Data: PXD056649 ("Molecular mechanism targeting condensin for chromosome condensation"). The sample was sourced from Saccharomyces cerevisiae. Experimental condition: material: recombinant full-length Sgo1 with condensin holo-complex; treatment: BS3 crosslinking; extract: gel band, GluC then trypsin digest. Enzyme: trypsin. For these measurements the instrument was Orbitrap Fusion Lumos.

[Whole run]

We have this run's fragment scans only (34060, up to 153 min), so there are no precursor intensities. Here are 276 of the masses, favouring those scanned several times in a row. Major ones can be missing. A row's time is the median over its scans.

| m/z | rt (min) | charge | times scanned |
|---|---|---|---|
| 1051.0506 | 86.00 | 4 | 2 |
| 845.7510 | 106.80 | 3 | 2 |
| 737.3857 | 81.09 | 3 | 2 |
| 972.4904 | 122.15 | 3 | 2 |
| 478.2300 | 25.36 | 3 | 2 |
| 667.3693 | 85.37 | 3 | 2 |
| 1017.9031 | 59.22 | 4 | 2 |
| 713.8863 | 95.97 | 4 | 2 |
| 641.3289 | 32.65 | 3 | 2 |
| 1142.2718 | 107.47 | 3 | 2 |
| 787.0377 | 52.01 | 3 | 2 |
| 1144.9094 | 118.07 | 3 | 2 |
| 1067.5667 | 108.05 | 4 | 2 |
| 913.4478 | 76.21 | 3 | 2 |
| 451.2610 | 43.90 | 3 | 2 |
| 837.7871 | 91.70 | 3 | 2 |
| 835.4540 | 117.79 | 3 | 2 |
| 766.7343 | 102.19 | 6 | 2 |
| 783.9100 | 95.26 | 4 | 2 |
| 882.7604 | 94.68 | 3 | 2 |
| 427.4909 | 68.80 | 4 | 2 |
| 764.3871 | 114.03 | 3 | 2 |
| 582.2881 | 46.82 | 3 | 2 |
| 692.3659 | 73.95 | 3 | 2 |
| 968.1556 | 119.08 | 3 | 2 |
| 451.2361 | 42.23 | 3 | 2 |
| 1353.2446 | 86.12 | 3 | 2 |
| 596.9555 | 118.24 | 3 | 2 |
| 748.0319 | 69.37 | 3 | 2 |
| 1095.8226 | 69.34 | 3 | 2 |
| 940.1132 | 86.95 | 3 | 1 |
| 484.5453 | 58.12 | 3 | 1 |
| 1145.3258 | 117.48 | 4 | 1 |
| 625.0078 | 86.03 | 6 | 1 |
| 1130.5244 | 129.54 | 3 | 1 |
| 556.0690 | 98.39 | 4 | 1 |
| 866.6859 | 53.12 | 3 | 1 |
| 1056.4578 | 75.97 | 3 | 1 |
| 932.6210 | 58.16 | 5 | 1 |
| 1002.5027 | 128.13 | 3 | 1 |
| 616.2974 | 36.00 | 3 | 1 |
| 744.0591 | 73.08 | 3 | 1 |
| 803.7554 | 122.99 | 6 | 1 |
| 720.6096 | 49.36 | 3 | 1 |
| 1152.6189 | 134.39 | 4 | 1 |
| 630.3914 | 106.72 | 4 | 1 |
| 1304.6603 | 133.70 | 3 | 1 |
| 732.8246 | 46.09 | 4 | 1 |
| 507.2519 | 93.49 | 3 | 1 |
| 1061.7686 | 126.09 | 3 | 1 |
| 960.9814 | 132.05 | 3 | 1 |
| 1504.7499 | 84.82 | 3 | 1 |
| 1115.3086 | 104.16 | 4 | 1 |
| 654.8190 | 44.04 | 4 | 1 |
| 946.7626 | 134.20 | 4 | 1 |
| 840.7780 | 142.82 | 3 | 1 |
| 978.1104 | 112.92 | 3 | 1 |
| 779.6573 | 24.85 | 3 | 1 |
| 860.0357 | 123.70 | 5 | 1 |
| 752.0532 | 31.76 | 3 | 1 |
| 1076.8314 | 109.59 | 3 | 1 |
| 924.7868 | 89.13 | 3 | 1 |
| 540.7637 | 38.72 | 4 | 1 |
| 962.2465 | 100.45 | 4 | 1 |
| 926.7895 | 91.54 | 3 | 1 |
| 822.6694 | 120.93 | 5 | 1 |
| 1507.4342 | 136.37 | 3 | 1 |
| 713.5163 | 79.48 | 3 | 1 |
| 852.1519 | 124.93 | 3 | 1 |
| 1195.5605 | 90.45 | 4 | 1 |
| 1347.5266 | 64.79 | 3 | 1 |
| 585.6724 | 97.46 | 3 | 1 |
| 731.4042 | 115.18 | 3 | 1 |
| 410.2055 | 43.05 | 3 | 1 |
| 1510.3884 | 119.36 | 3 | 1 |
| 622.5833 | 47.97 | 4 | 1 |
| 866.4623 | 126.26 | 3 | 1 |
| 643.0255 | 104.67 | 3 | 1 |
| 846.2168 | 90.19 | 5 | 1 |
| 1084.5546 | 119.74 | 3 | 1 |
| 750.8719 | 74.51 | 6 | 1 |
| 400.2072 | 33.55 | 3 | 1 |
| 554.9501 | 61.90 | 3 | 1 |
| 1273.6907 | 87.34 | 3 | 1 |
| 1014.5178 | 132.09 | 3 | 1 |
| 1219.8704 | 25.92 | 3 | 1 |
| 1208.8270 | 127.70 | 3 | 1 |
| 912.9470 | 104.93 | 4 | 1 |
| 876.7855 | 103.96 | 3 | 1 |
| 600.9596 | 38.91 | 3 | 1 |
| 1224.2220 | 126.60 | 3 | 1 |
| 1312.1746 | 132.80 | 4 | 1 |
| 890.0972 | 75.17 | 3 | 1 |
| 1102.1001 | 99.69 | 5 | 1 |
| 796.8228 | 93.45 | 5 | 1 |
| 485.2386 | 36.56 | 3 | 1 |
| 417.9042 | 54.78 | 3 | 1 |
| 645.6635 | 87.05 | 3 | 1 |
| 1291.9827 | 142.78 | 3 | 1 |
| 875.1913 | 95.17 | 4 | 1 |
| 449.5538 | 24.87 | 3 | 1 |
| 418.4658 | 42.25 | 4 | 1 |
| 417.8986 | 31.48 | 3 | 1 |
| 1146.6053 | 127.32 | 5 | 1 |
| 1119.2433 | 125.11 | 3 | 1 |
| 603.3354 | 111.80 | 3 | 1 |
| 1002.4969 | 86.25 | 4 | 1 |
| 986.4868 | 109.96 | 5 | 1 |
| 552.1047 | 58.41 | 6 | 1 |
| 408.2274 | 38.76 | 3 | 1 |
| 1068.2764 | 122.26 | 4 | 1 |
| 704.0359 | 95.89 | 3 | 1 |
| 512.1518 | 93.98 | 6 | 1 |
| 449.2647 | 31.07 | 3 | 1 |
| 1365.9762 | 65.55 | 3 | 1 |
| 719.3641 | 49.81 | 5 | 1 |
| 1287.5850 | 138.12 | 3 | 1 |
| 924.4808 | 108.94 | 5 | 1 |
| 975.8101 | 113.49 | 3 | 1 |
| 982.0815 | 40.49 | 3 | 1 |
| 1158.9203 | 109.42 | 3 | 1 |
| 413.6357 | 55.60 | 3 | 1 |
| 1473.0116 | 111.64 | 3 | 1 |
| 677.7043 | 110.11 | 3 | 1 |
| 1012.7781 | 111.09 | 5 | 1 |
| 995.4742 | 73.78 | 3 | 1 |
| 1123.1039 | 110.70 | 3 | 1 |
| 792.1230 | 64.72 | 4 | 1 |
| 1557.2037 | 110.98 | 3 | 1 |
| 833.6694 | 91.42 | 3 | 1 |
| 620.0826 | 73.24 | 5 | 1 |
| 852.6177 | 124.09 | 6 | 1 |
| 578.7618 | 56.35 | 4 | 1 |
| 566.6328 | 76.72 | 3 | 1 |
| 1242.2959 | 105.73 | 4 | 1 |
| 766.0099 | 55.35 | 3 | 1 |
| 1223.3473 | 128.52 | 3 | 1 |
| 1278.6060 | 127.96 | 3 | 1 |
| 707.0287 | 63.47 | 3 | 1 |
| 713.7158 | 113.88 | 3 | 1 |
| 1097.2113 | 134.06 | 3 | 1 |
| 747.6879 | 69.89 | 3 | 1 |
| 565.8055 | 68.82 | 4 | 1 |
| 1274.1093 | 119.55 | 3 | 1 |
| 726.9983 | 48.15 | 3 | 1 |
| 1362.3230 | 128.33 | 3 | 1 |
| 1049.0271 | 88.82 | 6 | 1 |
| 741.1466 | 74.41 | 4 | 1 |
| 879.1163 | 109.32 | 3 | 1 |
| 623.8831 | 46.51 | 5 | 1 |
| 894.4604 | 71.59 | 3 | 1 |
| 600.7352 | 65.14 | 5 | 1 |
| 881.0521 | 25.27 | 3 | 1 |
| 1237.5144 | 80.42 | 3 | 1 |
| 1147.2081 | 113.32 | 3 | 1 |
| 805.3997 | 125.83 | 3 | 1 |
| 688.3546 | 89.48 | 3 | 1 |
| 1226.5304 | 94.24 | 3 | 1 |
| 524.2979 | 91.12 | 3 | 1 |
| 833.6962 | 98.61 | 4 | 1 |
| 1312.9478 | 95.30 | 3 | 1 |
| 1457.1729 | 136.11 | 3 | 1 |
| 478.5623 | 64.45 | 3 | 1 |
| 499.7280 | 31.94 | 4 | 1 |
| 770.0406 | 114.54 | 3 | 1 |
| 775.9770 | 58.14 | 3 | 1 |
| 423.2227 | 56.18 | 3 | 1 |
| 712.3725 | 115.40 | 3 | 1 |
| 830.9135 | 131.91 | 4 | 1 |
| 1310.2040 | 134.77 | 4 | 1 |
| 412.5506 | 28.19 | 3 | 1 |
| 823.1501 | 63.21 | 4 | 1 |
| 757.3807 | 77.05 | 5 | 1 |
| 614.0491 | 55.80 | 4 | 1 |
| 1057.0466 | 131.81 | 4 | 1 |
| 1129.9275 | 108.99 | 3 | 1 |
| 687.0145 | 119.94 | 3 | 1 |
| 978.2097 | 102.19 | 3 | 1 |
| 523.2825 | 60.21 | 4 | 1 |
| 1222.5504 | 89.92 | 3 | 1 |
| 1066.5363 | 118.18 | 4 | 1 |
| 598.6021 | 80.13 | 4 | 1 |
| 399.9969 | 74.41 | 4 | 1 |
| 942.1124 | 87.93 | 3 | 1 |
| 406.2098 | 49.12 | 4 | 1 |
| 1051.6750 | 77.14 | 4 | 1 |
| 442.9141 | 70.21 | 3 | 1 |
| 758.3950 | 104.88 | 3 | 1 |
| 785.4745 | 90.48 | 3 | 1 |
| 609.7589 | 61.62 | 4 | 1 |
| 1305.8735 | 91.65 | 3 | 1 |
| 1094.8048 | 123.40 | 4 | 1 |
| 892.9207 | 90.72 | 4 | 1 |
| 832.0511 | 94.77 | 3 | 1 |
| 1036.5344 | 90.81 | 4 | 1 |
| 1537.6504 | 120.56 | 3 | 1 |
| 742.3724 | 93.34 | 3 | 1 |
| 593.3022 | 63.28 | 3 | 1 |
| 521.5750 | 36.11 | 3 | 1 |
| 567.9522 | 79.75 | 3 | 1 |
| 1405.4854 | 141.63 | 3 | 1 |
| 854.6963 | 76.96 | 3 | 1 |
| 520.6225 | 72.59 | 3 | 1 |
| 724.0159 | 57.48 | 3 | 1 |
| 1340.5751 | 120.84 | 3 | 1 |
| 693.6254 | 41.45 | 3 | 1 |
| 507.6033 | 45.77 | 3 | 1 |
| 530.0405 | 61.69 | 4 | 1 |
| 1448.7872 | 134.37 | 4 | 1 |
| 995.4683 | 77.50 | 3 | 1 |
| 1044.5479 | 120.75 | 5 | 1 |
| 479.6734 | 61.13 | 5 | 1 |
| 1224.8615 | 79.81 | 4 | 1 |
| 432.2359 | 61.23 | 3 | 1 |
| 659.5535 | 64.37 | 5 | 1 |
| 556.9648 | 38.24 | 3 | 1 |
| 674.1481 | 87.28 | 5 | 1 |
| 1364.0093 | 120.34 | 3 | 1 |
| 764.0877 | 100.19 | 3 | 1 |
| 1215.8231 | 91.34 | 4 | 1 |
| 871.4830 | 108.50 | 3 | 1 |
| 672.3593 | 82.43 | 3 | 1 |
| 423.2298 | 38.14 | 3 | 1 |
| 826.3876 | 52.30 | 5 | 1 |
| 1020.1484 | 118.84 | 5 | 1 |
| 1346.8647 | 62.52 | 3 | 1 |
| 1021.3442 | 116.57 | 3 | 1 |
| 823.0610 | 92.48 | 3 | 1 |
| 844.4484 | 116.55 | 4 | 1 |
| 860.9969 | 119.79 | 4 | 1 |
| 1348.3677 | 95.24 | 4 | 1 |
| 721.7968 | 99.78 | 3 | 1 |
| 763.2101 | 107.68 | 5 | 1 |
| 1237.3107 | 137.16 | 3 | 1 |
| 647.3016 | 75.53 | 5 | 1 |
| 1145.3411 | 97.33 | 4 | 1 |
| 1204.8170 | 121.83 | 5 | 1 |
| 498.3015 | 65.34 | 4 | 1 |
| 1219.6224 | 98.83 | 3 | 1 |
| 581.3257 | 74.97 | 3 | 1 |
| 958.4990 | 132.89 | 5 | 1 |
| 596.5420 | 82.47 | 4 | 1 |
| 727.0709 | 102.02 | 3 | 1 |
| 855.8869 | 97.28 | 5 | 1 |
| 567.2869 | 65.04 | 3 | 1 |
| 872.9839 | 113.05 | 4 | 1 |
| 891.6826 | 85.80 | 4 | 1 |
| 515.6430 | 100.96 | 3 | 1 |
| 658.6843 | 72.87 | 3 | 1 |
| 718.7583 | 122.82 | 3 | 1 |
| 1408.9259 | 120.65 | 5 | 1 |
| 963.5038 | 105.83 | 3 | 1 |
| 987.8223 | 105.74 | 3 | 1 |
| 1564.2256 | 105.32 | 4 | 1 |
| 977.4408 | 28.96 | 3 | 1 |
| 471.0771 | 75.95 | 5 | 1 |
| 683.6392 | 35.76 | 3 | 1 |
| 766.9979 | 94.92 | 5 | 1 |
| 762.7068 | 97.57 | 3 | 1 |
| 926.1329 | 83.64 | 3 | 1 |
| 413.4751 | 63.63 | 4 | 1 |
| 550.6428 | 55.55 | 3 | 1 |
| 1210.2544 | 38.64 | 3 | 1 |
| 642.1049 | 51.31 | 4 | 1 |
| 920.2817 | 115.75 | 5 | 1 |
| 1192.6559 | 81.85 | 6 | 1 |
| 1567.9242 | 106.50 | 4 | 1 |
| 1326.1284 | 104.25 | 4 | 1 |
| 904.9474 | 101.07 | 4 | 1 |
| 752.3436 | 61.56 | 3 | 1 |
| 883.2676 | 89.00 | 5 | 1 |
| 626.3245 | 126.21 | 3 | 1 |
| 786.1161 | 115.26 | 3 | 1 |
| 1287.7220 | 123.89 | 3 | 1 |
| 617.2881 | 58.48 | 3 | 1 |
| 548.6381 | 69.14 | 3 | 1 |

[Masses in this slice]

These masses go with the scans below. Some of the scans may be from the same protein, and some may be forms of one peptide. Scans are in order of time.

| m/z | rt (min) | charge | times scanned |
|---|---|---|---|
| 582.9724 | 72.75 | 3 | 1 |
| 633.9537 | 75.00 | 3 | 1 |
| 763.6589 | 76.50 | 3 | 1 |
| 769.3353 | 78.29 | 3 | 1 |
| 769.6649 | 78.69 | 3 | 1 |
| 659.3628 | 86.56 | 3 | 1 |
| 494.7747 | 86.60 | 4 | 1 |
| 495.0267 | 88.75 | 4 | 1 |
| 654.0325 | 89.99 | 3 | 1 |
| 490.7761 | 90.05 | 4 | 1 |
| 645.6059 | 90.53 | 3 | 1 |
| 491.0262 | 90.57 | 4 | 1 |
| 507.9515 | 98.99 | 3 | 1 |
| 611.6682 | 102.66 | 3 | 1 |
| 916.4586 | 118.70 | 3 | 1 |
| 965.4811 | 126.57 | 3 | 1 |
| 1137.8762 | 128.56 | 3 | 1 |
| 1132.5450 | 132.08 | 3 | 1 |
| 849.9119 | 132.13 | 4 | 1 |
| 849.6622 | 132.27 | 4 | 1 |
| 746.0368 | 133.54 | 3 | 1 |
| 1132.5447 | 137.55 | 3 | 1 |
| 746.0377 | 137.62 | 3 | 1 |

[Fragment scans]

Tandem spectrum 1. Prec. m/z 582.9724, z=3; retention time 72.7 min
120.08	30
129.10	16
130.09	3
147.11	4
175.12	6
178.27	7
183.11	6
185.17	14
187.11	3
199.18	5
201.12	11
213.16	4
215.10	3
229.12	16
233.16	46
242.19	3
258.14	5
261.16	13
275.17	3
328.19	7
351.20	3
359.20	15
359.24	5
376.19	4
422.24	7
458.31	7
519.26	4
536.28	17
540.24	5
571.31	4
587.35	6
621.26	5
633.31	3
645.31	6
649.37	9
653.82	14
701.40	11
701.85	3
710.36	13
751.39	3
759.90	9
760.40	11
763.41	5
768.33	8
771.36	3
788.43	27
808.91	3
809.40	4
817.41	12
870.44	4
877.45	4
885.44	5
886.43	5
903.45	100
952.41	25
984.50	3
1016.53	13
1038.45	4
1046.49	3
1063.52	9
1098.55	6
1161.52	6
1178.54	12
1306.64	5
Candidates, best first:
1) LDVLKDGENNINFQK - confident, 99%
Peak annotations: Imm-F (120.08) | y4 (536.28) | y1-H2O (129.10) | b2 (229.12) | y11 2+ (653.82) | y12 2+ (710.36) | y10 (1178.54) | y14 2+ (817.41) | a2 (201.12) | y13 2+ isotope (760.40) | y9 (1063.52) | y13 2+ (759.90) | y5 (649.37) | y3 (422.24) | b3 (328.19) | y10-NH3 (1161.52) | b10 (1098.55) | y11-NH3 2+ (645.31) | y11 (1306.64) | y6 (763.41) | y2-NH3 (258.14) | y7 (877.45) | y1 (147.11) | y4-NH3 (519.26) | y2 (275.17) | y14-NH3 2+ (808.91) | b9 (984.50) | y13-NH3 2+ (751.39) | y9-NH3 (1046.49) | y1-NH3 (130.09) | y12-NH3 2+ (701.85)

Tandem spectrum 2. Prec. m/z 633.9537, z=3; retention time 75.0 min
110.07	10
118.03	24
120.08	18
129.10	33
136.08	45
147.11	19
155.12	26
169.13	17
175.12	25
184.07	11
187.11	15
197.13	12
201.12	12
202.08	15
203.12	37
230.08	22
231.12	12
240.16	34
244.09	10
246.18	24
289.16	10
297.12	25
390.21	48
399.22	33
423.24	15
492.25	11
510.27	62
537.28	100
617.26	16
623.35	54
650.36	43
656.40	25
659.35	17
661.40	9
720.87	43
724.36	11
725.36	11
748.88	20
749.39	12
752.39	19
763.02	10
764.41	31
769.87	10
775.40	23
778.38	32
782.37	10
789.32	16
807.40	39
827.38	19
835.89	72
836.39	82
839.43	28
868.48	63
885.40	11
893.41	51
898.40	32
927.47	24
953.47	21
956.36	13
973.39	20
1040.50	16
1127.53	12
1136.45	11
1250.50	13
Candidates, best first:
1) NDDDERVEYNLFTNR - confident, 99%
Peak annotations: y4 (537.28) | y13 2+ isotope (836.39) | y13 2+ (835.89) | y14 2+ (893.41) | y3 (390.21) | Imm-Y (136.08) | y5 (650.36) | y11 2+ (720.87) | y12 2+ (778.38) | y6 (764.41) | y1 (175.12) | y7 (927.47) | b2 (230.08) | b8 (973.39) | y13-NH3 2+ (827.38) | Imm-F (120.08) | a2 (202.08) | b8-NH3 (956.36) | b10 (1250.50) | b9 (1136.45) | y12-NH3 2+ (769.87) | y2 (289.16)

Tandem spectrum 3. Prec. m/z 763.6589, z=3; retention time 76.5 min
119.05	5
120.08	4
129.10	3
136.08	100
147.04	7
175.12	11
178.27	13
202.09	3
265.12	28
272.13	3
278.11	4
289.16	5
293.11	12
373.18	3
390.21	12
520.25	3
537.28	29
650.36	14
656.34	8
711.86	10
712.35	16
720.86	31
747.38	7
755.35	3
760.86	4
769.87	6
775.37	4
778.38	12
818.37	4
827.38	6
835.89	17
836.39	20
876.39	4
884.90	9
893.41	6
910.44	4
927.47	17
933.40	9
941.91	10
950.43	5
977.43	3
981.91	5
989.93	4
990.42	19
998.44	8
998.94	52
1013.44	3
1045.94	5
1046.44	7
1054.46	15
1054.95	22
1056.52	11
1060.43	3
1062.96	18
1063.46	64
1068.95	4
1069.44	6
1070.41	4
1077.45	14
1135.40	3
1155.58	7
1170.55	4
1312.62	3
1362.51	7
Candidates, best first:
1) YENN[Ammonia-loss]DDDERVEYNLFTNR - tentative, 40%
2) YEN[Ammonia-loss]NDDDERVEYNLFTNR - doubtful, 35%
Positional isomers that this scan does not fully resolve.
Peak annotations (first sequence): Imm-Y (136.08) | y17 2+ (1063.46) | y16 2+ (998.94) | y11 2+ (720.86) | y4 (537.28) | a2 (265.12) | y17-NH3 2+ (1054.95) | y13 2+ isotope (836.39) | y16-NH3 2+ (990.42) | y13 2+ (835.89) | y7 (927.47) | y11-NH3 2+ (712.35) | y17-H2O 2+ (1054.46) | y5 (650.36) | b2 (293.11) | y3 (390.21) | y12 2+ (778.38) | y1 (175.12) | y8 (1056.52) | y11-H2O 2+ (711.86) | y15 2+ (941.91) | y15-NH3 2+ (933.40) | y14-NH3 2+ (884.90) | y10 2+ (656.34) | y6-NH3 (747.38) | y9 (1155.58) | b11 (1362.51) | y13-NH3 2+ (827.38) | y14 2+ (893.41) | y12-NH3 2+ (769.87) | y2 (289.16) | y16-H2O 2+ (989.93) | y7-NH3 (910.44) | Imm-F (120.08) | int YN (278.11) | y3-NH3 (373.18) | y4-NH3 (520.25) | y2-NH3 (272.13)

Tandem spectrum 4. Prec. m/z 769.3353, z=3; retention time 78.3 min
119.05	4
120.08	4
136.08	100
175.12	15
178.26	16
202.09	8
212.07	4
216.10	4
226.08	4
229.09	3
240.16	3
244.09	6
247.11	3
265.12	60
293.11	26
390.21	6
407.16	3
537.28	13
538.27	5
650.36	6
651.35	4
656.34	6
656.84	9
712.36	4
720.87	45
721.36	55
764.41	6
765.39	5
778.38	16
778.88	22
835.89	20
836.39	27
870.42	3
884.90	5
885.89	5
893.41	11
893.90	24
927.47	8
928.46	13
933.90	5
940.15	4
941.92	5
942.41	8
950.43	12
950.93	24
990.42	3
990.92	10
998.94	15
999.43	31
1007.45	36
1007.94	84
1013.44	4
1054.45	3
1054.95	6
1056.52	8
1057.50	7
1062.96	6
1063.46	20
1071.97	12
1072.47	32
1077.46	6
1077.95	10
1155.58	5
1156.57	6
Compared with scan 2, this peptide measures about 406.14 Da heavier. Recurring here: that scan's y4, y5, y6, y7, y11 2+, y12 2+, y13 2+ and y14 2+.
Candidates, best first:
1) YENNDDDERVEYNLFTNR - confident, 99%
Peak annotations: Imm-Y (136.08) | y16 2+ isotope (1007.94) | a2 (265.12) | y11 2+ isotope (721.36) | y11 2+ (720.87) | y16 2+ (1007.45) | y16-NH3 2+ isotope (999.43) | y13 2+ isotope (836.39) | b2 (293.11) | y15 2+ isotope (950.93) | y14 2+ isotope (893.90) | y12 2+ isotope (778.88) | y17-NH3 2+ (1063.46) | y13 2+ (835.89) | y12 2+ (778.38) | y16-NH3 2+ (998.94) | y1 (175.12) | y4 (537.28) | y17 2+ (1071.97) | y15 2+ (950.43) | y14 2+ (893.41) | y10 2+ isotope (656.84) | y15-NH3 2+ isotope (942.41) | y7 (927.47) | y8 (1056.52) | y17-H2O 2+ (1062.96) | y10 2+ (656.34) | y5 (650.36) | int EN (244.09) | y3 (390.21) | y6 (764.41) | int YNLF (538.27) | y9 (1155.58) | y15-NH3 2+ (941.92) | y14-NH3 2+ (884.90) | int TN (216.10) | y11-NH3 2+ (712.36) | Imm-F (120.08) | int EN-H2O (226.08) | b3 (407.16) | int NN (229.09)

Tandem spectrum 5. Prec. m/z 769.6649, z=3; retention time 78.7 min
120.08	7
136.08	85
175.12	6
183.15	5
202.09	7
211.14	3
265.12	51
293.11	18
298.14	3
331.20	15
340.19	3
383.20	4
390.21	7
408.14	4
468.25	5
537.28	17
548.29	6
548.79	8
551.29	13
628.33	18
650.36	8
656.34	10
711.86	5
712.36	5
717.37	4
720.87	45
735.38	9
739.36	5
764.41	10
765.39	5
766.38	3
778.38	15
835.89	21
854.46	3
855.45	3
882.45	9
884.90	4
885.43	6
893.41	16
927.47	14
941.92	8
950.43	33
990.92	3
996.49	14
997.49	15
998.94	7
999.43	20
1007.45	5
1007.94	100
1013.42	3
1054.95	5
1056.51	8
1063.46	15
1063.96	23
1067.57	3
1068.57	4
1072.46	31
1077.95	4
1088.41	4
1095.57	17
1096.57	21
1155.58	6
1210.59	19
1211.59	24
Relative to scan 4, the neutral mass is about 0.99 Da heavier. The peaks in common include that scan's y8, y9, y10 2+, y11 2+, y12 2+, y13 2+, y14 2+ and y15 2+. Moved by the same mass, divided by the ion's charge: that scan's b3 to 408.14, y16 2+ to 1007.94, y17 2+ to 1072.46.
Candidates, best first:
1) YEN[Deamidated]NDDDERVEYNLFTNR - confident, 99%
Peak annotations: y16 2+ (1007.94) | Imm-Y (136.08) | a2 (265.12) | y11 2+ (720.87) | y15 2+ (950.43) | y17 2+ (1072.46) | y17-NH3 2+ (1063.96) | y13 2+ (835.89) | y16-NH3 2+ (999.43) | b2 (293.11) | y4 (537.28) | y14 2+ (893.41) | y12 2+ (778.38) | y17-H2O 2+ (1063.46) | y7 (927.47) | y10 2+ (656.34) | y6 (764.41) | y5 (650.36) | y15-NH3 2+ (941.92) | y8 (1056.51) | y3 (390.21) | Imm-F (120.08) | y16-H2O 2+ (998.94) | int RVEY (548.29) | y1 (175.12) | y9 (1155.58) | y11-NH3 2+ (712.36) | y11-H2O 2+ (711.86) | b3 (408.14) | y14-NH3 2+ (884.90)

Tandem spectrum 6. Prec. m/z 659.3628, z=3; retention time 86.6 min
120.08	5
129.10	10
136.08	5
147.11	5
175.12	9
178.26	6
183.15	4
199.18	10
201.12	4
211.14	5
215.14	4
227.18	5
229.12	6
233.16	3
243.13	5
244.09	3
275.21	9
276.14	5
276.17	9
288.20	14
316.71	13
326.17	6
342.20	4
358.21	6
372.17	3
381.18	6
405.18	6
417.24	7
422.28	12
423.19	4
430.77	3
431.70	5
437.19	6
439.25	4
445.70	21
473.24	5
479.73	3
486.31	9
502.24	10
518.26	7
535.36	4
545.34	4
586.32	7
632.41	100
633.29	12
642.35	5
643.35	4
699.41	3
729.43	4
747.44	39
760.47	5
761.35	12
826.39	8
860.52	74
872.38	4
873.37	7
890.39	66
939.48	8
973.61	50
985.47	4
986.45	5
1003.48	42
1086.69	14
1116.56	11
Candidates, best first:
1) M[Oxidation]KELDQELIIDPLFKK - confident, 99%
Peak annotations: y5 (632.41) | y7 (860.52) | b7 (890.39) | y8 (973.61) | b8 (1003.48) | y6 (747.44) | b7 2+ (445.70) | y9 (1086.69) | y5 2+ (316.71) | b5 (633.29) | y3 (422.28) | b6 (761.35) | b9 (1116.56) | int LI-CO (199.18) | b8 2+ (502.24) | y1-H2O (129.10) | y2 (275.21) | int PLFK (486.31) | int FK (276.17) | b8-CH4SO (939.48) | b7-CH4SO (826.39) | b7-NH3 (873.37) | b4 (518.26) | b6 2+ (381.18) | int IDP (326.17) | int PLF (358.21) | int LD (229.12) | b3 (405.18) | b7-NH3 2+ (437.19) | int LI (227.18) | y1 (147.11) | b2 (276.14) | b8-NH3 (986.45) | int EL (243.13) | int DPLF (473.24) | Imm-F (120.08) | int PL (211.14) | b7-H2O (872.38) | int LD-CO (201.12) | b8-H2O (985.47) | int EL-CO (215.14) | int IID (342.20) | int IIDP (439.25) | y4 (535.36) | int PL-CO (183.15) | y6-H2O (729.43) | int DQ (244.09) | b6-H2O 2+ (372.17) | y7 2+ (430.77)

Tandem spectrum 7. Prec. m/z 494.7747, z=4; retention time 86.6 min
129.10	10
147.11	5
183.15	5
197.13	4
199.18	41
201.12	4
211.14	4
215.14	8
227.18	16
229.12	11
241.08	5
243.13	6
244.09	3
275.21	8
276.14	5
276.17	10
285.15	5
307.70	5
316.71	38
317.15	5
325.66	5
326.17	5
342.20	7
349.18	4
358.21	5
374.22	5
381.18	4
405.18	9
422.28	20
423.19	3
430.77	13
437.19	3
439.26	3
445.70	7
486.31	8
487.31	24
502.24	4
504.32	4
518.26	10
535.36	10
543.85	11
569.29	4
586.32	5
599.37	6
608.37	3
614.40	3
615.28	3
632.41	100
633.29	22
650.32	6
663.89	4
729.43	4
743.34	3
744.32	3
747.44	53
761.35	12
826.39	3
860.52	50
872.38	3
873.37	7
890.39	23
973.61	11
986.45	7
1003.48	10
The same neutral mass as scan 6, at another charge and at about the same time. The peaks in common include that scan's y3, y4, y5, y5 2+, y6, y7, y7 2+ and y8.
Candidates, best first:
1) M[Oxidation]KELDQELIIDPLFKK - confident, 99%
Peak annotations: y5 (632.41) | y6 (747.44) | y7 (860.52) | int LI-CO (199.18) | y5 2+ (316.71) | y8 2+ (487.31) | b7 (890.39) | b5 (633.29) | y3 (422.28) | int LI (227.18) | y7 2+ (430.77) | b6 (761.35) | y9 2+ (543.85) | int LD (229.12) | y8 (973.61) | y4 (535.36) | y1-H2O (129.10) | b8 (1003.48) | int FK (276.17) | b4 (518.26) | b3 (405.18) | int PLFK (486.31) | y2 (275.21) | int EL-CO (215.14) | int IID (342.20) | b7 2+ (445.70) | b8-NH3 (986.45) | b7-NH3 (873.37) | int EL (243.13) | y10-H2O 2+ (599.37) | y6 2+ (374.22) | b5 2+ (317.15) | b2 (276.14) | int PL-CO (183.15) | y1 (147.11) | int IDP (326.17) | int PLF (358.21) | b6 2+ (381.18) | int PL (211.14) | int LD-CO (201.12) | b5-CH4SO (569.29) | y11-NH3 2+ (663.89) | y6-H2O (729.43) | b8 2+ (502.24) | b7-NH3 2+ (437.19) | b6-H2O (743.34) | int IIDP (439.26) | b6-NH3 (744.32) | y10 2+ (608.37) | b5-H2O (615.28) | b7-CH4SO (826.39) | int DQ (244.09) | b7-H2O (872.38)

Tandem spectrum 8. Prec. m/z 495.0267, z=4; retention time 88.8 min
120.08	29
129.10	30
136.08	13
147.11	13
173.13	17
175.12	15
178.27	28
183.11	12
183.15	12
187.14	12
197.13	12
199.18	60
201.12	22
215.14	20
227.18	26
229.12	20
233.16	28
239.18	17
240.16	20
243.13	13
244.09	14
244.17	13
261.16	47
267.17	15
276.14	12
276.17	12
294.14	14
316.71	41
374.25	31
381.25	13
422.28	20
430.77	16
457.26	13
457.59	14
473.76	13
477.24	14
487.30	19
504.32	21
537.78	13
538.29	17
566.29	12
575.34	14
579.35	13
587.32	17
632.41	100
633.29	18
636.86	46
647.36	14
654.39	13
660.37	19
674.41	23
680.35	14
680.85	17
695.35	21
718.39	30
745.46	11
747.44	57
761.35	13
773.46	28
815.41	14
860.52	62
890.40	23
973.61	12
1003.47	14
Candidates, best first:
1) M[Oxidation]KELDQELIIDPLFKK at M+1 - confident, 99%
Peak annotations: y5 (632.41) | y7 (860.52) | y6 (747.44) | y5 2+ (316.71) | y1-H2O (129.10) | Imm-F (120.08) | b7 (890.40) | y3 (422.28) | b5 (633.29) | y7 2+ (430.77) | b8 (1003.47) | b6 (761.35) | y1 (147.11) | b2 (276.14) | y8 (973.61)

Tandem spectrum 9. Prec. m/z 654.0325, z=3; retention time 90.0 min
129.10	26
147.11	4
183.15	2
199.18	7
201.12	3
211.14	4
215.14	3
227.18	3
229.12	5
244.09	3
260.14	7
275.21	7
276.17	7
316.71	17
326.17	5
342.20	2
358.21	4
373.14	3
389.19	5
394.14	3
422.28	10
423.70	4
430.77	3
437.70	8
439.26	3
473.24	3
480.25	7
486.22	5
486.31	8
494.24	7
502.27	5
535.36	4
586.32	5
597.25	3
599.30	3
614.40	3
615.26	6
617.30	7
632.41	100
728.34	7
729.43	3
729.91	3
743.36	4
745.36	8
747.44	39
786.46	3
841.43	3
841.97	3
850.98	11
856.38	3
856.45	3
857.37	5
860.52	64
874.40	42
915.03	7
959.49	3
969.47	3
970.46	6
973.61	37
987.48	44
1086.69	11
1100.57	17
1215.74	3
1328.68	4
Compared with scan 6, the neutral mass is about 15.99 Da lighter. Shared peaks include scan 6's y4, y5, y5 2+, y6, y7, y7 2+, y8 and y9. Shifted by that mass: scan 6's b2 to 260.14, b3 to 389.19, b4 to 502.27, b5 to 617.30, b6 to 745.36.
Candidates, best first:
1) MKELDQELIIDPLFKK - confident, 99%
Peak annotations: y5 (632.41) | y7 (860.52) | b8 (987.48) | b7 (874.40) | y6 (747.44) | y8 (973.61) | y1-H2O (129.10) | b9 (1100.57) | y5 2+ (316.71) | y9 (1086.69) | y14 2+ (850.98) | y3 (422.28) | b7 2+ (437.70) | b6 (745.36) | int PLFK (486.31) | y2 (275.21) | int FK (276.17) | y15 2+ (915.03) | b5 (617.30) | b8 2+ (494.24) | int LI-CO (199.18) | b2 (260.14) | b8-NH3 (970.46) | b3 (389.19) | b4 (502.27) | int ELDQ (486.22) | int LD (229.12) | int IDP (326.17) | b7-NH3 (857.37) | int PLF (358.21) | y4 (535.36) | y1 (147.11) | int PL (211.14) | b11 (1328.68) | int DPLF (473.24) | int LI (227.18) | int DQE (373.14) | int DQ (244.09) | a8 (959.49) | y14-H2O 2+ (841.97) | y13 2+ (786.46) | y7 2+ (430.77) | y10 (1215.74) | int IIDP (439.26) | b7-H2O (856.38) | y12 2+ (729.91) | y6-H2O (729.43) | b8-H2O (969.47) | int LD-CO (201.12) | int PL-CO (183.15) | int IID (342.20)

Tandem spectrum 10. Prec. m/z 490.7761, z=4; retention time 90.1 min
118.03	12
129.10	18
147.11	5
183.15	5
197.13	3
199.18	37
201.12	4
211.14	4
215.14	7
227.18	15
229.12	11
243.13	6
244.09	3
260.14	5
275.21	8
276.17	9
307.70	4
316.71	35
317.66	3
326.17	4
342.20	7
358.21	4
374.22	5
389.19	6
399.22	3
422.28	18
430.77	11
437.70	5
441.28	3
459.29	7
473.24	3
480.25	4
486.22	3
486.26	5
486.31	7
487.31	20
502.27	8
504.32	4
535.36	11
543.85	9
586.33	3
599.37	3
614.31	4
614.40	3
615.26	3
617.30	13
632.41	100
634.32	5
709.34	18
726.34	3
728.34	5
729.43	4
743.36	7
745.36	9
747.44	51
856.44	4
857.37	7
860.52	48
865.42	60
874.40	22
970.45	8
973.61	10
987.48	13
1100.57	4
The same neutral mass as scan 9, at another charge and at about the same time. The peaks in common include scan 9's y3, y4, y5, y5 2+, y6, y7, y7 2+ and y8.
Candidates, best first:
1) MKELDQELIIDPLFKK - confident, 99%
Peak annotations: y5 (632.41) | y6 (747.44) | y7 (860.52) | int LI-CO (199.18) | y5 2+ (316.71) | b7 (874.40) | y8 2+ (487.31) | y3 (422.28) | y1-H2O (129.10) | int LI (227.18) | b5 (617.30) | b8 (987.48) | y7 2+ (430.77) | int LD (229.12) | y4 (535.36) | y8 (973.61) | b6 (745.36) | int FK (276.17) | y9 2+ (543.85) | b8-NH3 (970.45) | b4 (502.27) | y2 (275.21) | int IID (342.20) | int PLFK (486.31) | b7-NH3 (857.37) | int EL-CO (215.14) | int EL (243.13) | b3 (389.19) | y6 2+ (374.22) | int KELD (486.26) | b7 2+ (437.70) | int PL-CO (183.15) | y1 (147.11) | b2 (260.14) | int PL (211.14) | int PLF (358.21) | b9 (1100.57) | int LD-CO (201.12) | int IDP (326.17) | y6-H2O (729.43) | int DQ (244.09) | int DPLF (473.24) | int ELDQ (486.22) | y10-H2O 2+ (599.37)

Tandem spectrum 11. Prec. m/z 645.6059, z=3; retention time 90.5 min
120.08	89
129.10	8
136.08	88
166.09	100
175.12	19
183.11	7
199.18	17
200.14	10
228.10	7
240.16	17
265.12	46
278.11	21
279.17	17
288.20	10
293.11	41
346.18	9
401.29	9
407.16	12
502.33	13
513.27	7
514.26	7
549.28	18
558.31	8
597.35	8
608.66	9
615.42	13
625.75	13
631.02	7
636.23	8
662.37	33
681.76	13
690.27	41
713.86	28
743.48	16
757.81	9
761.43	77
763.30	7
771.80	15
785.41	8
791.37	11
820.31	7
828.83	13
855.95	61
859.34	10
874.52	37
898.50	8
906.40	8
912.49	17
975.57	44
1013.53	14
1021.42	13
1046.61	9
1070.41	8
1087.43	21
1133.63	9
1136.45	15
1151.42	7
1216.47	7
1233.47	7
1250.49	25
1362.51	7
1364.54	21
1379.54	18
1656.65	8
Compared with scan 4, this peptide measures about 371.19 Da lighter. Shared peaks include that scan's b2 and b3. Moved by the same mass: scan 4's y4 to 166.09 (y1 here), y5 to 279.17 (y2 here).
Candidates, best first:
1) YENNDDDERVEYNLF - confident, 99%
Peak annotations: y1 (166.09) | Imm-F (120.08) | Imm-Y (136.08) | a2 (265.12) | b2 (293.11) | b11 2+ (690.27) | b10 (1250.49) | int YN (278.11) | b11 (1379.54) | y2 (279.17) | b12 2+ (771.80) | b13 2+ (828.83) | b10 2+ (625.75) | b11-NH3 2+ (681.76) | b3 (407.16) | b13 (1656.65) | b5 (636.23) | b10-NH3 (1233.47) | b12-NH3 2+ (763.30) | b9 (1151.42) | b13-NH3 2+ (820.31) | int ERVE (514.26) | b11-NH3 (1362.51)

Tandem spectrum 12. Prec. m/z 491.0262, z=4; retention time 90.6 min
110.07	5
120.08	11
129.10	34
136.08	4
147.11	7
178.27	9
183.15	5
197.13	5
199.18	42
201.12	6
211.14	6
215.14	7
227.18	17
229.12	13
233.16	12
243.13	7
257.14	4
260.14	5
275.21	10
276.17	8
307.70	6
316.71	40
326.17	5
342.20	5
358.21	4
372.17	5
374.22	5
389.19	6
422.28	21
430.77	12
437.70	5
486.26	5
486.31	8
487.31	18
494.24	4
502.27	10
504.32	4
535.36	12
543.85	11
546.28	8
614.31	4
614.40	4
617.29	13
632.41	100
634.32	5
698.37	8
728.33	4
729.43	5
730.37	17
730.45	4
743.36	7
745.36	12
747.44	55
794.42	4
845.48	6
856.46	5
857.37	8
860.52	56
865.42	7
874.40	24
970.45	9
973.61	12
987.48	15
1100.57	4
Candidates, best first:
1) MKELDQELIIDPLFKK at M+1 - confident, 99%
Peak annotations: y5 (632.41) | y7 (860.52) | y6 (747.44) | int LI-CO (199.18) | y5 2+ (316.71) | y1-H2O (129.10) | b7 (874.40) | y3 (422.28) | y8 2+ (487.31) | int LI (227.18) | b8 (987.48) | b5 (617.29) | int LD (229.12) | y4 (535.36) | y7 2+ (430.77) | y8 (973.61) | b6 (745.36) | y9 2+ (543.85) | Imm-F (120.08) | y2 (275.21) | b4 (502.27) | b8-NH3 (970.45) | int PLFK (486.31) | b7-NH3 (857.37) | int FK (276.17) | y1 (147.11) | int EL (243.13) | int EL-CO (215.14) | b3 (389.19) | int LD-CO (201.12) | int PL (211.14) | int PL-CO (183.15) | int IID (342.20) | b2 (260.14) | int KELD (486.26) | b7 2+ (437.70) | int IDP (326.17) | y6-H2O (729.43) | y6 2+ (374.22) | b9 (1100.57) | b6-NH3 (728.33) | int PLF (358.21) | b8 2+ (494.24)

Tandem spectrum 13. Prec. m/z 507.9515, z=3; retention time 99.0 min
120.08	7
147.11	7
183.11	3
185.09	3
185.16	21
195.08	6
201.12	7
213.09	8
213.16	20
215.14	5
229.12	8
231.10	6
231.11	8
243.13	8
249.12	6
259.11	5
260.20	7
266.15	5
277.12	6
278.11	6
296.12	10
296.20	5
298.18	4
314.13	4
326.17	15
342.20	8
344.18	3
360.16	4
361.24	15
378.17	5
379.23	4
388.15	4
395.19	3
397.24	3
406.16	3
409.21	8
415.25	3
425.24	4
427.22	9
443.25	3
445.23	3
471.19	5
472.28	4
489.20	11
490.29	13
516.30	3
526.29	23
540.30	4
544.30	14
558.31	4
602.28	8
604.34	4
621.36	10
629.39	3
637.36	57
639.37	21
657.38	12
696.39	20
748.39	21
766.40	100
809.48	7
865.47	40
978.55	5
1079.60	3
Candidates, best first:
1) VLETTLVEFETIK - confident, 99%
Peak annotations: y6 (766.40) | y5 (637.36) | y7 (865.47) | b5-H2O (526.29) | a2 (185.16) | b6-H2O (639.37) | y6-H2O (748.39) | b2 (213.16) | int LET-H2O (326.17) | y3 (361.24) | b5 (544.30) | y4 (490.29) | b6 (657.38) | int ET-H2O (213.09) | int VE (229.12) | b3 (342.20) | int LE (243.13) | y1 (147.11) | y2 (260.20) | int VE-CO (201.12) | Imm-F (120.08) | int EF-CO (249.12) | int EF (277.12) | int ET (231.10) | int TL (215.14) | int FET (378.17) | int EF-H2O (259.11) | y8 (978.55) | y4-H2O (472.28) | int FET-H2O (360.16) | int EFE-H2O (388.15) | b4-H2O (425.24) | y9 2+ (540.30) | a4 (415.25) | int LET (344.18) | a5 (516.30) | b4 (443.25) | int LETT (445.23) | y9 (1079.60) | a6 (629.39) | int EFE (406.16)

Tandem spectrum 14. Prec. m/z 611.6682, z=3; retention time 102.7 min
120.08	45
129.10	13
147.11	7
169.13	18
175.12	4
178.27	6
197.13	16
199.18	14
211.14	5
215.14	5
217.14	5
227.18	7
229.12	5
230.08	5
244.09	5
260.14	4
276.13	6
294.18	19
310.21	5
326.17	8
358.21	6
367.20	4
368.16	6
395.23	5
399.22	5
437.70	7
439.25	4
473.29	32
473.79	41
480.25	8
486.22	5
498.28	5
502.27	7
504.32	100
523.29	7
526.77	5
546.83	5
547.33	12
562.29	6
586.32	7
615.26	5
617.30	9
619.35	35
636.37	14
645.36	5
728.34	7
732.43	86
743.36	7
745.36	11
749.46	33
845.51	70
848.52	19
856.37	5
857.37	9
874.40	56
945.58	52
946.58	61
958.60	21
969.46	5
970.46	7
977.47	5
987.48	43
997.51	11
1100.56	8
Candidates, best first:
1) MKELDQELIIDPLFK at M+1 - confident, 99%
Peak annotations: y4 (504.32) | y6 (732.43) | y7 (845.51) | b7 (874.40) | Imm-F (120.08) | b8 (987.48) | y5 (619.35) | y8 (958.60) | y2 (294.18) | int LI-CO (199.18) | y1-H2O (129.10) | b6 (745.36) | b7-NH3 (857.37) | b5 (617.30) | b9 (1100.56) | int IDP (326.17) | b8-NH3 (970.46) | int LI (227.18) | y1 (147.11) | b7 2+ (437.70) | b4 (502.27) | int PLF (358.21) | int LD (229.12) | int PL (211.14) | int DQ (244.09) | int ELDQ (486.22) | b8-H2O (969.46) | int IIDP (439.25) | b2 (260.14)

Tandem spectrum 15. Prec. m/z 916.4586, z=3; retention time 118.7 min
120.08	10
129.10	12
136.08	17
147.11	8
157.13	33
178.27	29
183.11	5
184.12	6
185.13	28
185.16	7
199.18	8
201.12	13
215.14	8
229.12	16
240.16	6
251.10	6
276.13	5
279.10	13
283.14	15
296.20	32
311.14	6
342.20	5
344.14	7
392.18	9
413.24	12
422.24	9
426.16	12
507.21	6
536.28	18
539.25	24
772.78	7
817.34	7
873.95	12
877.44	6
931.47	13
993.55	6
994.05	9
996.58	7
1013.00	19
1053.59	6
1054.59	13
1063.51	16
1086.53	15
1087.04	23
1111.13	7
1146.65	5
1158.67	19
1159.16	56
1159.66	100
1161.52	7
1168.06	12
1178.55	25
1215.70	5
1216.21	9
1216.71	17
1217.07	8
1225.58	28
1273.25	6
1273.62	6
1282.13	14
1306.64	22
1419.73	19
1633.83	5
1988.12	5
Compared with scan 1, this peptide measures about 1000.46 Da heavier. Shared peaks include scan 1's y1, y3, y4, y7, y9, y10 and y11.
Candidates, best first:
1) ALIDYFYDLDVLKDGENNINFQK - confident, 99%
Peak annotations: a2 (157.13) | b2 (185.13) | y20 2+ (1225.58) | y10 (1178.55) | int IDYF (539.25) | y18 2+ isotope (1087.04) | y11 (1306.64) | y17 2+ (1013.00) | y12 (1419.73) | y4 (536.28) | Imm-Y (136.08) | y9 (1063.51) | y18 2+ (1086.53) | y21 2+ (1282.13) | y16 2+ (931.47) | b4 (413.24) | int DYF (426.16) | y15 2+ (873.95) | y19 2+ (1168.06) | y1-H2O (129.10) | Imm-F (120.08) | y3 (422.24) | int IDY (392.18) | y1 (147.11) | y20-NH3 2+ (1217.07) | y10-NH3 (1161.52) | int DLD (344.14) | y21-NH3 2+ (1273.62) | int YDLD (507.21) | y7 (877.44) | y14 (1633.83) | int LID (342.20)

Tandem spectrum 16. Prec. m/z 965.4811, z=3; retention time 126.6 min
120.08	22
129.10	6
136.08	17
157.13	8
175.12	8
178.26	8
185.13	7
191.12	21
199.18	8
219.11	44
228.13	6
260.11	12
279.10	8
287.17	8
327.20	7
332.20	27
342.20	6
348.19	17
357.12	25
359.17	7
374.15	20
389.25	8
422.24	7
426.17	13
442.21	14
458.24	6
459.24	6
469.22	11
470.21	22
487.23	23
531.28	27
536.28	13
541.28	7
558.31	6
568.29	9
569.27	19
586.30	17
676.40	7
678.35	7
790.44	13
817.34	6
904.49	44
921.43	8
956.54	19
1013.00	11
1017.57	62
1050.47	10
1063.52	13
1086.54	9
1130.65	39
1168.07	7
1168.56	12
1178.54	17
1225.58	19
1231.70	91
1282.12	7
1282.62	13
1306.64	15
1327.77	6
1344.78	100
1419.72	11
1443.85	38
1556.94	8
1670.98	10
Relative to scan 15, this peptide measures about 147.07 Da heavier. Shared peaks include scan 15's y10, y11, y12, y17 2+, y18 2+, y19 2+, y20 2+ and y21 2+. Shifted by that mass: that scan's b2 to 332.20 (b3 here).
Candidates, best first:
1) FALIDYFYDLDVLKDGENNINFQK - confident, 99%
Peak annotations: b2 (219.11) | b3 (332.20) | Imm-F (120.08) | a2 (191.12) | y20 2+ (1225.58) | y10 (1178.54) | Imm-Y (136.08) | y11 (1306.64) | y9 (1063.52) | int DYF (426.17) | y4 (536.28) | y21 2+ isotope (1282.62) | y19 2+ isotope (1168.56) | y12 (1419.72) | y17 2+ (1013.00) | y18 2+ (1086.54) | y3 (422.24) | y19 2+ (1168.07) | y21 2+ (1282.12) | int LID (342.20) | y1-H2O (129.10)

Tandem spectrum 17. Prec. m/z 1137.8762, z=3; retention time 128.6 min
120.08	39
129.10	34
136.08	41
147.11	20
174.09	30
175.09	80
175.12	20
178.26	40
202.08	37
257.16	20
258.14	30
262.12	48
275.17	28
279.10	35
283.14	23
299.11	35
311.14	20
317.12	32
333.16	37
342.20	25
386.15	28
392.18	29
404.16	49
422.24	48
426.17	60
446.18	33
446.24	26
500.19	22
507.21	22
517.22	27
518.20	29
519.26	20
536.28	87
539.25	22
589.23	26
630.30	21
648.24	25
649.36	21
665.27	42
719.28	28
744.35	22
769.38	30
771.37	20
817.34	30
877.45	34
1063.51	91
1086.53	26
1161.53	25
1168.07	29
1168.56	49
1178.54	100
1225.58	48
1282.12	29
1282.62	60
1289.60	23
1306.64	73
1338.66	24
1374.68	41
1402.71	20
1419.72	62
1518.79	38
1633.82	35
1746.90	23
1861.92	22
Relative to scan 16, the neutral mass is about 517.19 Da heavier. Shared peaks include scan 16's y9, y10, y11, y12, y18 2+, y19 2+, y20 2+ and y21 2+.
Candidates, best first:
1) NSW[Oxidation]NFALIDYFYDLDVLKDGENNINFQK - fairly confident, 90%
Peak annotations: y10 (1178.54) | y9 (1063.51) | y4 (536.28) | y11 (1306.64) | y12 (1419.72) | int DYF (426.17) | y21 2+ isotope (1282.62) | b3 (404.16) | y19 2+ isotope (1168.56) | y20 2+ (1225.58) | int NF (262.12) | y3 (422.24) | b5 (665.27) | Imm-Y (136.08) | Imm-F (120.08) | y13 (1518.79) | int NFA (333.16) | b2 (202.08) | int DY (279.10) | y14 (1633.82) | y7 (877.45) | y1-H2O (129.10) | int W[Oxidation]N (317.12) | y2-NH3 (258.14) | a2 (174.09) | int IDY (392.18) | y19 2+ (1168.07) | y21 2+ (1282.12) | b4 (518.20) | b3-H2O (386.15) | y2 (275.17) | b6-NH3 (719.28) | int DYFY (589.23) | int NFAL (446.24) | y18 2+ (1086.53) | int LID (342.20) | y10-NH3 (1161.53) | b5-NH3 (648.24) | y22 2+ (1338.66) | y15 (1746.90) | int YF-CO (283.14) | int YDLD (507.21) | b4-H2O (500.19) | y16 (1861.92) | int IDYF (539.25) | y5 (649.36) | y1 (147.11) | int YF (311.14) | y2-H2O (257.16) | y4-NH3 (519.26)

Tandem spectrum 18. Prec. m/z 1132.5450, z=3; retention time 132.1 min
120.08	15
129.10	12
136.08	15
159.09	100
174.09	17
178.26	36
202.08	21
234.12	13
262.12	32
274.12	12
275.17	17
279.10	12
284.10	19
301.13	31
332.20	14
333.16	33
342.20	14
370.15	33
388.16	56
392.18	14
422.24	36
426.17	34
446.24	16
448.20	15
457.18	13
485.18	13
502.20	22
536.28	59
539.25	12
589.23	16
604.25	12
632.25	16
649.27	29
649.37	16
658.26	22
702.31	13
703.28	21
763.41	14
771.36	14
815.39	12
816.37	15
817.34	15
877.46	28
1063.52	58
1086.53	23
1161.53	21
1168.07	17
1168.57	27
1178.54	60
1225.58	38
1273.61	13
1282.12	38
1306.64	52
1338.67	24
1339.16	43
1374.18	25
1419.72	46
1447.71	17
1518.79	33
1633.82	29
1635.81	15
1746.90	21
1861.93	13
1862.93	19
Relative to scan 17, the neutral mass is about 15.99 Da lighter. The peaks in common include that scan's y14, y15, y16, y18 2+, y19 2+, y20 2+, y21 2+ and y22 2+. Moved by the same mass: scan 17's b3 to 388.16, b4 to 502.20, b5 to 649.27.
Candidates, best first:
1) NSWNFALIDYFYDLDVLKDGENNINFQK - confident, 99%
Peak annotations: Imm-W (159.09) | y10 (1178.54) | y4 (536.28) | y9 (1063.52) | b3 (388.16) | y11 (1306.64) | y12 (1419.72) | y22 2+ isotope (1339.16) | y20 2+ (1225.58) | y21 2+ (1282.12) | y3 (422.24) | int DYF (426.17) | b3-H2O (370.15) | int NFA (333.16) | y13 (1518.79) | int NF (262.12) | int WN (301.13) | b5 (649.27) | y14 (1633.82) | y7 (877.46) | y19 2+ isotope (1168.57) | y23 2+ (1374.18) | y22 2+ (1338.67) | y18 2+ (1086.53) | b4 (502.20) | b2 (202.08) | y15 (1746.90) | b6-NH3 (703.28) | y10-NH3 (1161.53) | y16 isotope (1862.93) | y24 2+ (1447.71) | y19 2+ (1168.07) | a2 (174.09) | y2 (275.17) | b5-NH3 (632.25) | y5 (649.37) | int DYFY (589.23) | int NFAL (446.24) | Imm-F (120.08) | int WNF (448.20) | Imm-Y (136.08) | b7-NH3 (816.37) | y6 (763.41) | int LID (342.20) | int IDY (392.18) | int FAL (332.20) | b4-NH3 (485.18) | y16 (1861.93) | int NF-CO (234.12) | y21-NH3 2+ (1273.61) | int SW (274.12) | b7-H2O (815.39) | int DY (279.10) | y1-H2O (129.10) | int IDYF (539.25)

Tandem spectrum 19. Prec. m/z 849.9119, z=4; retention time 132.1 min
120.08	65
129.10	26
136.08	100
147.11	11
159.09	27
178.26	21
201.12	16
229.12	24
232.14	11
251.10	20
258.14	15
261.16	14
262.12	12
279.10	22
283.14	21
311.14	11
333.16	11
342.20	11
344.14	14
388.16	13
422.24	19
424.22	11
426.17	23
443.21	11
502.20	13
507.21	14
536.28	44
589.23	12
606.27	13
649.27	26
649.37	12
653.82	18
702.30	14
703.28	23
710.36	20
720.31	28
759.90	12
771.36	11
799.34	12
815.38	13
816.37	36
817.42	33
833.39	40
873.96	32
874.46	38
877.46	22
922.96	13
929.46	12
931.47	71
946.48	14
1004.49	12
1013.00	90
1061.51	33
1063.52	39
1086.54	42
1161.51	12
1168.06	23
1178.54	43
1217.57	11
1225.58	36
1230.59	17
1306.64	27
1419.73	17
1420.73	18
Candidates, best first:
1) NSWNFALIDYFYDLDVLKDGENNINFQK at M+1 - confident, 99%
Peak annotations: Imm-Y (136.08) | y17 2+ (1013.00) | y16 2+ (931.47) | Imm-F (120.08) | y4 (536.28) | y10 (1178.54) | y18 2+ (1086.54) | b7 (833.39) | y9 (1063.52) | y15 2+ isotope (874.46) | y20 2+ (1225.58) | b7-NH3 (816.37) | b9 (1061.51) | y14 2+ (817.42) | y15 2+ (873.96) | b6 (720.31) | Imm-W (159.09) | y11 (1306.64) | b5 (649.27) | y1-H2O (129.10) | int ID (229.12) | y19 2+ (1168.06) | b6-NH3 (703.28) | int DYF (426.17) | int DY (279.10) | y7 (877.46) | int YF-CO (283.14) | int DY-CO (251.10) | y12 2+ (710.36) | y3 (422.24) | y12 isotope (1420.73) | y11 2+ (653.82) | y12 (1419.73) | int ID-CO (201.12) | y2-NH3 (258.14) | b8 (946.48) | b6-H2O (702.30) | int YDLD (507.21) | int DLD (344.14) | b3 (388.16) | y16-NH3 2+ (922.96) | b7-H2O (815.38) | b4 (502.20) | b8-NH3 (929.46) | y13 2+ (759.90) | y5 (649.37) | y17-NH3 2+ (1004.49) | int NF (262.12) | int DYFY (589.23) | y10-NH3 (1161.51) | int LID (342.20) | y1 (147.11) | int YF (311.14) | int DLDV (443.21) | int NFA (333.16)

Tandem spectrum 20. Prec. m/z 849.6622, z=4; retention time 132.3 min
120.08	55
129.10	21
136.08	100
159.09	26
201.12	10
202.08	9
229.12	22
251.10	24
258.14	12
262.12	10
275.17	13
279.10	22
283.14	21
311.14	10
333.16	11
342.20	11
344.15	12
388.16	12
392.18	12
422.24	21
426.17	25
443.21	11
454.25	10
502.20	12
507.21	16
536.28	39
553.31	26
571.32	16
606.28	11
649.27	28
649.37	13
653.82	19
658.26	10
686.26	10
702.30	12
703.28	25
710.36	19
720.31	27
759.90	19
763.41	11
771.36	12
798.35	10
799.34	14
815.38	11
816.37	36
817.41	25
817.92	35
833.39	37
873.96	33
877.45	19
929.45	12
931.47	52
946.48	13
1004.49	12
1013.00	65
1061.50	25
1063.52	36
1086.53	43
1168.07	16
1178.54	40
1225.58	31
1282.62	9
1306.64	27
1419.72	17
The same neutral mass as scan 18, at another charge and at about the same time. The peaks in common include that scan's y7, y9, y10, y11, y12, y18 2+, y19 2+ and y20 2+.
Candidates, best first:
1) NSWNFALIDYFYDLDVLKDGENNINFQK - confident, 99%
Peak annotations: Imm-Y (136.08) | y17 2+ (1013.00) | Imm-F (120.08) | y16 2+ (931.47) | y18 2+ (1086.53) | y10 (1178.54) | y4 (536.28) | b7 (833.39) | b7-NH3 (816.37) | y9 (1063.52) | y14 2+ isotope (817.92) | y15 2+ (873.96) | y20 2+ (1225.58) | b5 (649.27) | y11 (1306.64) | b6 (720.31) | Imm-W (159.09) | int DYF (426.17) | b9 (1061.50) | y14 2+ (817.41) | b6-NH3 (703.28) | int DY-CO (251.10) | int DY (279.10) | int ID (229.12) | y1-H2O (129.10) | y3 (422.24) | int YF-CO (283.14) | y7 (877.45) | y11 2+ (653.82) | y13 2+ (759.90) | y12 2+ (710.36) | y12 (1419.72) | int YDLD (507.21) | y19 2+ (1168.07) | b8 (946.48) | y5 (649.37) | y2 (275.17) | b3 (388.16) | b6-H2O (702.30) | y17-NH3 2+ (1004.49) | int DLD (344.15) | y2-NH3 (258.14) | b4 (502.20) | b8-NH3 (929.45) | int IDY (392.18) | b7-H2O (815.38) | int NFA (333.16) | int DLDV (443.21) | y6 (763.41) | int LID (342.20) | int YF (311.14) | int ID-CO (201.12) | int NF (262.12) | b2 (202.08)

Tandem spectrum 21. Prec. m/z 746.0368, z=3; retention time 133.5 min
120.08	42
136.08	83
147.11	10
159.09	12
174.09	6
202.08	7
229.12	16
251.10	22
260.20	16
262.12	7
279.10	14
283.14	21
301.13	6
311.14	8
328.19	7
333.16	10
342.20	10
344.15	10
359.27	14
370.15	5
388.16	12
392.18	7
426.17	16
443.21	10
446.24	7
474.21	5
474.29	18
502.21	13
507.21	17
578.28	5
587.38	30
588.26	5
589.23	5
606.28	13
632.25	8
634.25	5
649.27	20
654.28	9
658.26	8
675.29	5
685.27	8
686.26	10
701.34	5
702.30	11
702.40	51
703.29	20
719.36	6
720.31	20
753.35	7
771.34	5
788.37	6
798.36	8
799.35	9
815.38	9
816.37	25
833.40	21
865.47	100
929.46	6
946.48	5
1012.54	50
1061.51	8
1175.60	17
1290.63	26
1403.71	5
Compared with scan 18, this peptide measures about 1159.52 Da lighter. Recurring here: that scan's b2, b3, b4 and b5. Moved by the same mass: that scan's y11 to 147.11 (y1 here), y12 to 260.20 (y2 here), y13 to 359.27 (y3 here), y14 to 474.29 (y4 here), y15 to 587.38 (y5 here).
Candidates, best first:
1) NSWNFALIDYFYDLDVLK - confident, 99%
Peak annotations: y7 (865.47) | Imm-Y (136.08) | y6 (702.40) | y8 (1012.54) | Imm-F (120.08) | y5 (587.38) | y10 (1290.63) | b7-NH3 (816.37) | int DY-CO (251.10) | int YF-CO (283.14) | b7 (833.40) | b6 (720.31) | b5 (649.27) | b6-NH3 (703.29) | y4 (474.29) | int YDLD (507.21) | y9 (1175.60) | int ID (229.12) | y2 (260.20) | int DYF (426.17) | y3 (359.27) | int DY (279.10) | b4 (502.21) | Imm-W (159.09) | b3 (388.16) | b6-H2O (702.30) | int DLD (344.15) | int LID (342.20) | int NFA (333.16) | int DLDV (443.21) | y1 (147.11) | b7-H2O (815.38) | int YF (311.14) | b9 (1061.51) | b5-NH3 (632.25) | b2 (202.08) | int IDY (392.18) | int NFAL (446.24) | int LDV (328.19) | int NF (262.12) | b8-NH3 (929.46) | int WN (301.13) | a2 (174.09) | b8 (946.48) | b3-H2O (370.15) | y11 (1403.71) | a4 (474.21)

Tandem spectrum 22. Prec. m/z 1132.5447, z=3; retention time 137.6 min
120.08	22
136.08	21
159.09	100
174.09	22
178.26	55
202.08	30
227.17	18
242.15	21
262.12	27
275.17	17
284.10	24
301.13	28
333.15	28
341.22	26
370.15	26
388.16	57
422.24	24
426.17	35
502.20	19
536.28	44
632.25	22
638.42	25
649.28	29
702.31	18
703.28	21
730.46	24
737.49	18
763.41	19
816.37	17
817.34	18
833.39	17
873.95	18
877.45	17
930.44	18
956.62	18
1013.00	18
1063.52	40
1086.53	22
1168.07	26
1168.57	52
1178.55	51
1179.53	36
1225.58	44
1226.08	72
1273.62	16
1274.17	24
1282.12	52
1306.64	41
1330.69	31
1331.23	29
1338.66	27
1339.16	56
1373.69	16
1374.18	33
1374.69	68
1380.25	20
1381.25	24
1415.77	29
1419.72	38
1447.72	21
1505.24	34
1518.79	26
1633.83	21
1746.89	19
Same precursor as scan 18, but 5 min later. Shared peaks include that scan's y15, y18 2+, y19 2+, y20 2+, y21 2+, y22 2+, y23 2+ and y24 2+.
Candidates, best first:
1) NSWNFALIDYFYDLDVLKDGENNINFQK - confident, 99%
Peak annotations: Imm-W (159.09) | y20 2+ isotope (1226.08) | y23 2+ isotope (1374.69) | b3 (388.16) | y22 2+ isotope (1339.16) | y19 2+ isotope (1168.57) | y21 2+ (1282.12) | y10 (1178.55) | y20 2+ (1225.58) | y4 (536.28) | y11 (1306.64) | y9 (1063.52) | y12 (1419.72) | int DYF (426.17) | y23 2+ (1374.18) | b2 (202.08) | b5 (649.28) | int WN (301.13) | int NFA (333.15) | int NF (262.12) | y22 2+ (1338.66) | y19 2+ (1168.07) | b3-H2O (370.15) | y13 (1518.79) | y3 (422.24) | y18 2+ (1086.53) | Imm-F (120.08) | b5-NH3 (632.25) | a2 (174.09) | Imm-Y (136.08) | y24 2+ (1447.72) | b6-NH3 (703.28) | y14 (1633.83) | b4 (502.20) | y15 (1746.89) | y6 (763.41) | int LI (227.17) | y17 2+ (1013.00) | y15 2+ (873.95) | y2 (275.17) | y7 (877.45) | b7-NH3 (816.37) | b7 (833.39) | y21-NH3 2+ (1273.62)

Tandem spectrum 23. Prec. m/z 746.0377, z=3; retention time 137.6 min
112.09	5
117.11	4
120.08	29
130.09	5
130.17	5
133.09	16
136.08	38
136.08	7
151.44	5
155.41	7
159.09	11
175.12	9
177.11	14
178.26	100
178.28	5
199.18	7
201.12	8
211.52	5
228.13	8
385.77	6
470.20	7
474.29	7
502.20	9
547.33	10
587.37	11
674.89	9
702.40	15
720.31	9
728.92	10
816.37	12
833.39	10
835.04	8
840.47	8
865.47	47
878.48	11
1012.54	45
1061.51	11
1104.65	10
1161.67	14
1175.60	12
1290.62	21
The same precursor as scan 21, but 4 min later. Shared peaks include that scan's b9, y4, y5, y6, y7, y8, y9 and y10.
Candidates, best first:
1) NSWNFALIDYFYDLDVLK - confident, 99%
Peak annotations: y7 (865.47) | y8 (1012.54) | Imm-Y (136.08) | Imm-F (120.08) | y10 (1290.62) | y6 (702.40) | y9 (1175.60) | b7-NH3 (816.37) | Imm-W (159.09) | y5 (587.37) | b9 (1061.51) | b7 (833.39) | b6 (720.31) | b4 (502.20) | y4 (474.29) | y1-NH3 (130.09)

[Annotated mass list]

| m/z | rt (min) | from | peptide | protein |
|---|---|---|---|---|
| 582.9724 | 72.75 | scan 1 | LDVLKDGENNINFQK | BRN1 |
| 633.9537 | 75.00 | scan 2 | NDDDERVEYNLFTNR | BRN1 |
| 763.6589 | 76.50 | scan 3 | YENN[Ammonia-loss]DDDERVEYNLFTNR (only a guess) | BRN1, if the peptide is right |
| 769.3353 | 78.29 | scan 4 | YENNDDDERVEYNLFTNR | BRN1 |
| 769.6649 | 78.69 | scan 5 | YEN[Deamidated]NDDDERVEYNLFTNR | BRN1 |
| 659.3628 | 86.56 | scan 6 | M[Oxidation]KELDQELIIDPLFKK | BRN1 |
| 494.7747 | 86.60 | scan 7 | M[Oxidation]KELDQELIIDPLFKK | BRN1 |
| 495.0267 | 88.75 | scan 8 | M[Oxidation]KELDQELIIDPLFKK at M+1 | BRN1 |
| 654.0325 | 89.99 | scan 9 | MKELDQELIIDPLFKK | BRN1 |
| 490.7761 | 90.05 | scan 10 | MKELDQELIIDPLFKK | BRN1 |
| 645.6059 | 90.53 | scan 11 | YENNDDDERVEYNLF | BRN1 |
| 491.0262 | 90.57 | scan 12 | MKELDQELIIDPLFKK at M+1 | BRN1 |
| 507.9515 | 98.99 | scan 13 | VLETTLVEFETIK | BRN1 |
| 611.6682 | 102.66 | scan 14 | MKELDQELIIDPLFK at M+1 | BRN1 |
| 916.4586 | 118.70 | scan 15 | ALIDYFYDLDVLKDGENNINFQK | BRN1 |
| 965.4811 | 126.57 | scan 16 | FALIDYFYDLDVLKDGENNINFQK | BRN1 |
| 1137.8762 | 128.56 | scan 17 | NSW[Oxidation]NFALIDYFYDLDVLKDGENNINFQK | BRN1 |
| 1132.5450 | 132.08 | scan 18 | NSWNFALIDYFYDLDVLKDGENNINFQK | BRN1 |
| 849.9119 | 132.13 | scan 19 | NSWNFALIDYFYDLDVLKDGENNINFQK at M+1 | BRN1 |
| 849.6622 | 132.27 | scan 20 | NSWNFALIDYFYDLDVLKDGENNINFQK | BRN1 |
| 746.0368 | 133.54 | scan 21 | NSWNFALIDYFYDLDVLK | BRN1 |
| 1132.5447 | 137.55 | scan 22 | NSWNFALIDYFYDLDVLKDGENNINFQK | BRN1 |
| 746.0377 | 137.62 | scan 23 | NSWNFALIDYFYDLDVLK | BRN1 |

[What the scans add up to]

- Scans 1, 2, 4, 5, 6, 7, 8, 9, 10, 11, 12, 13, 14, 15, 16, 17, 18, 19, 20, 21, 22 and 23: 11 peptides of Condensin complex subunit 2 (BRN1, P38170). These scans cover residues 7-24, 47-74 and 162-190 of its 754 residues. Scan 3 may belong here too.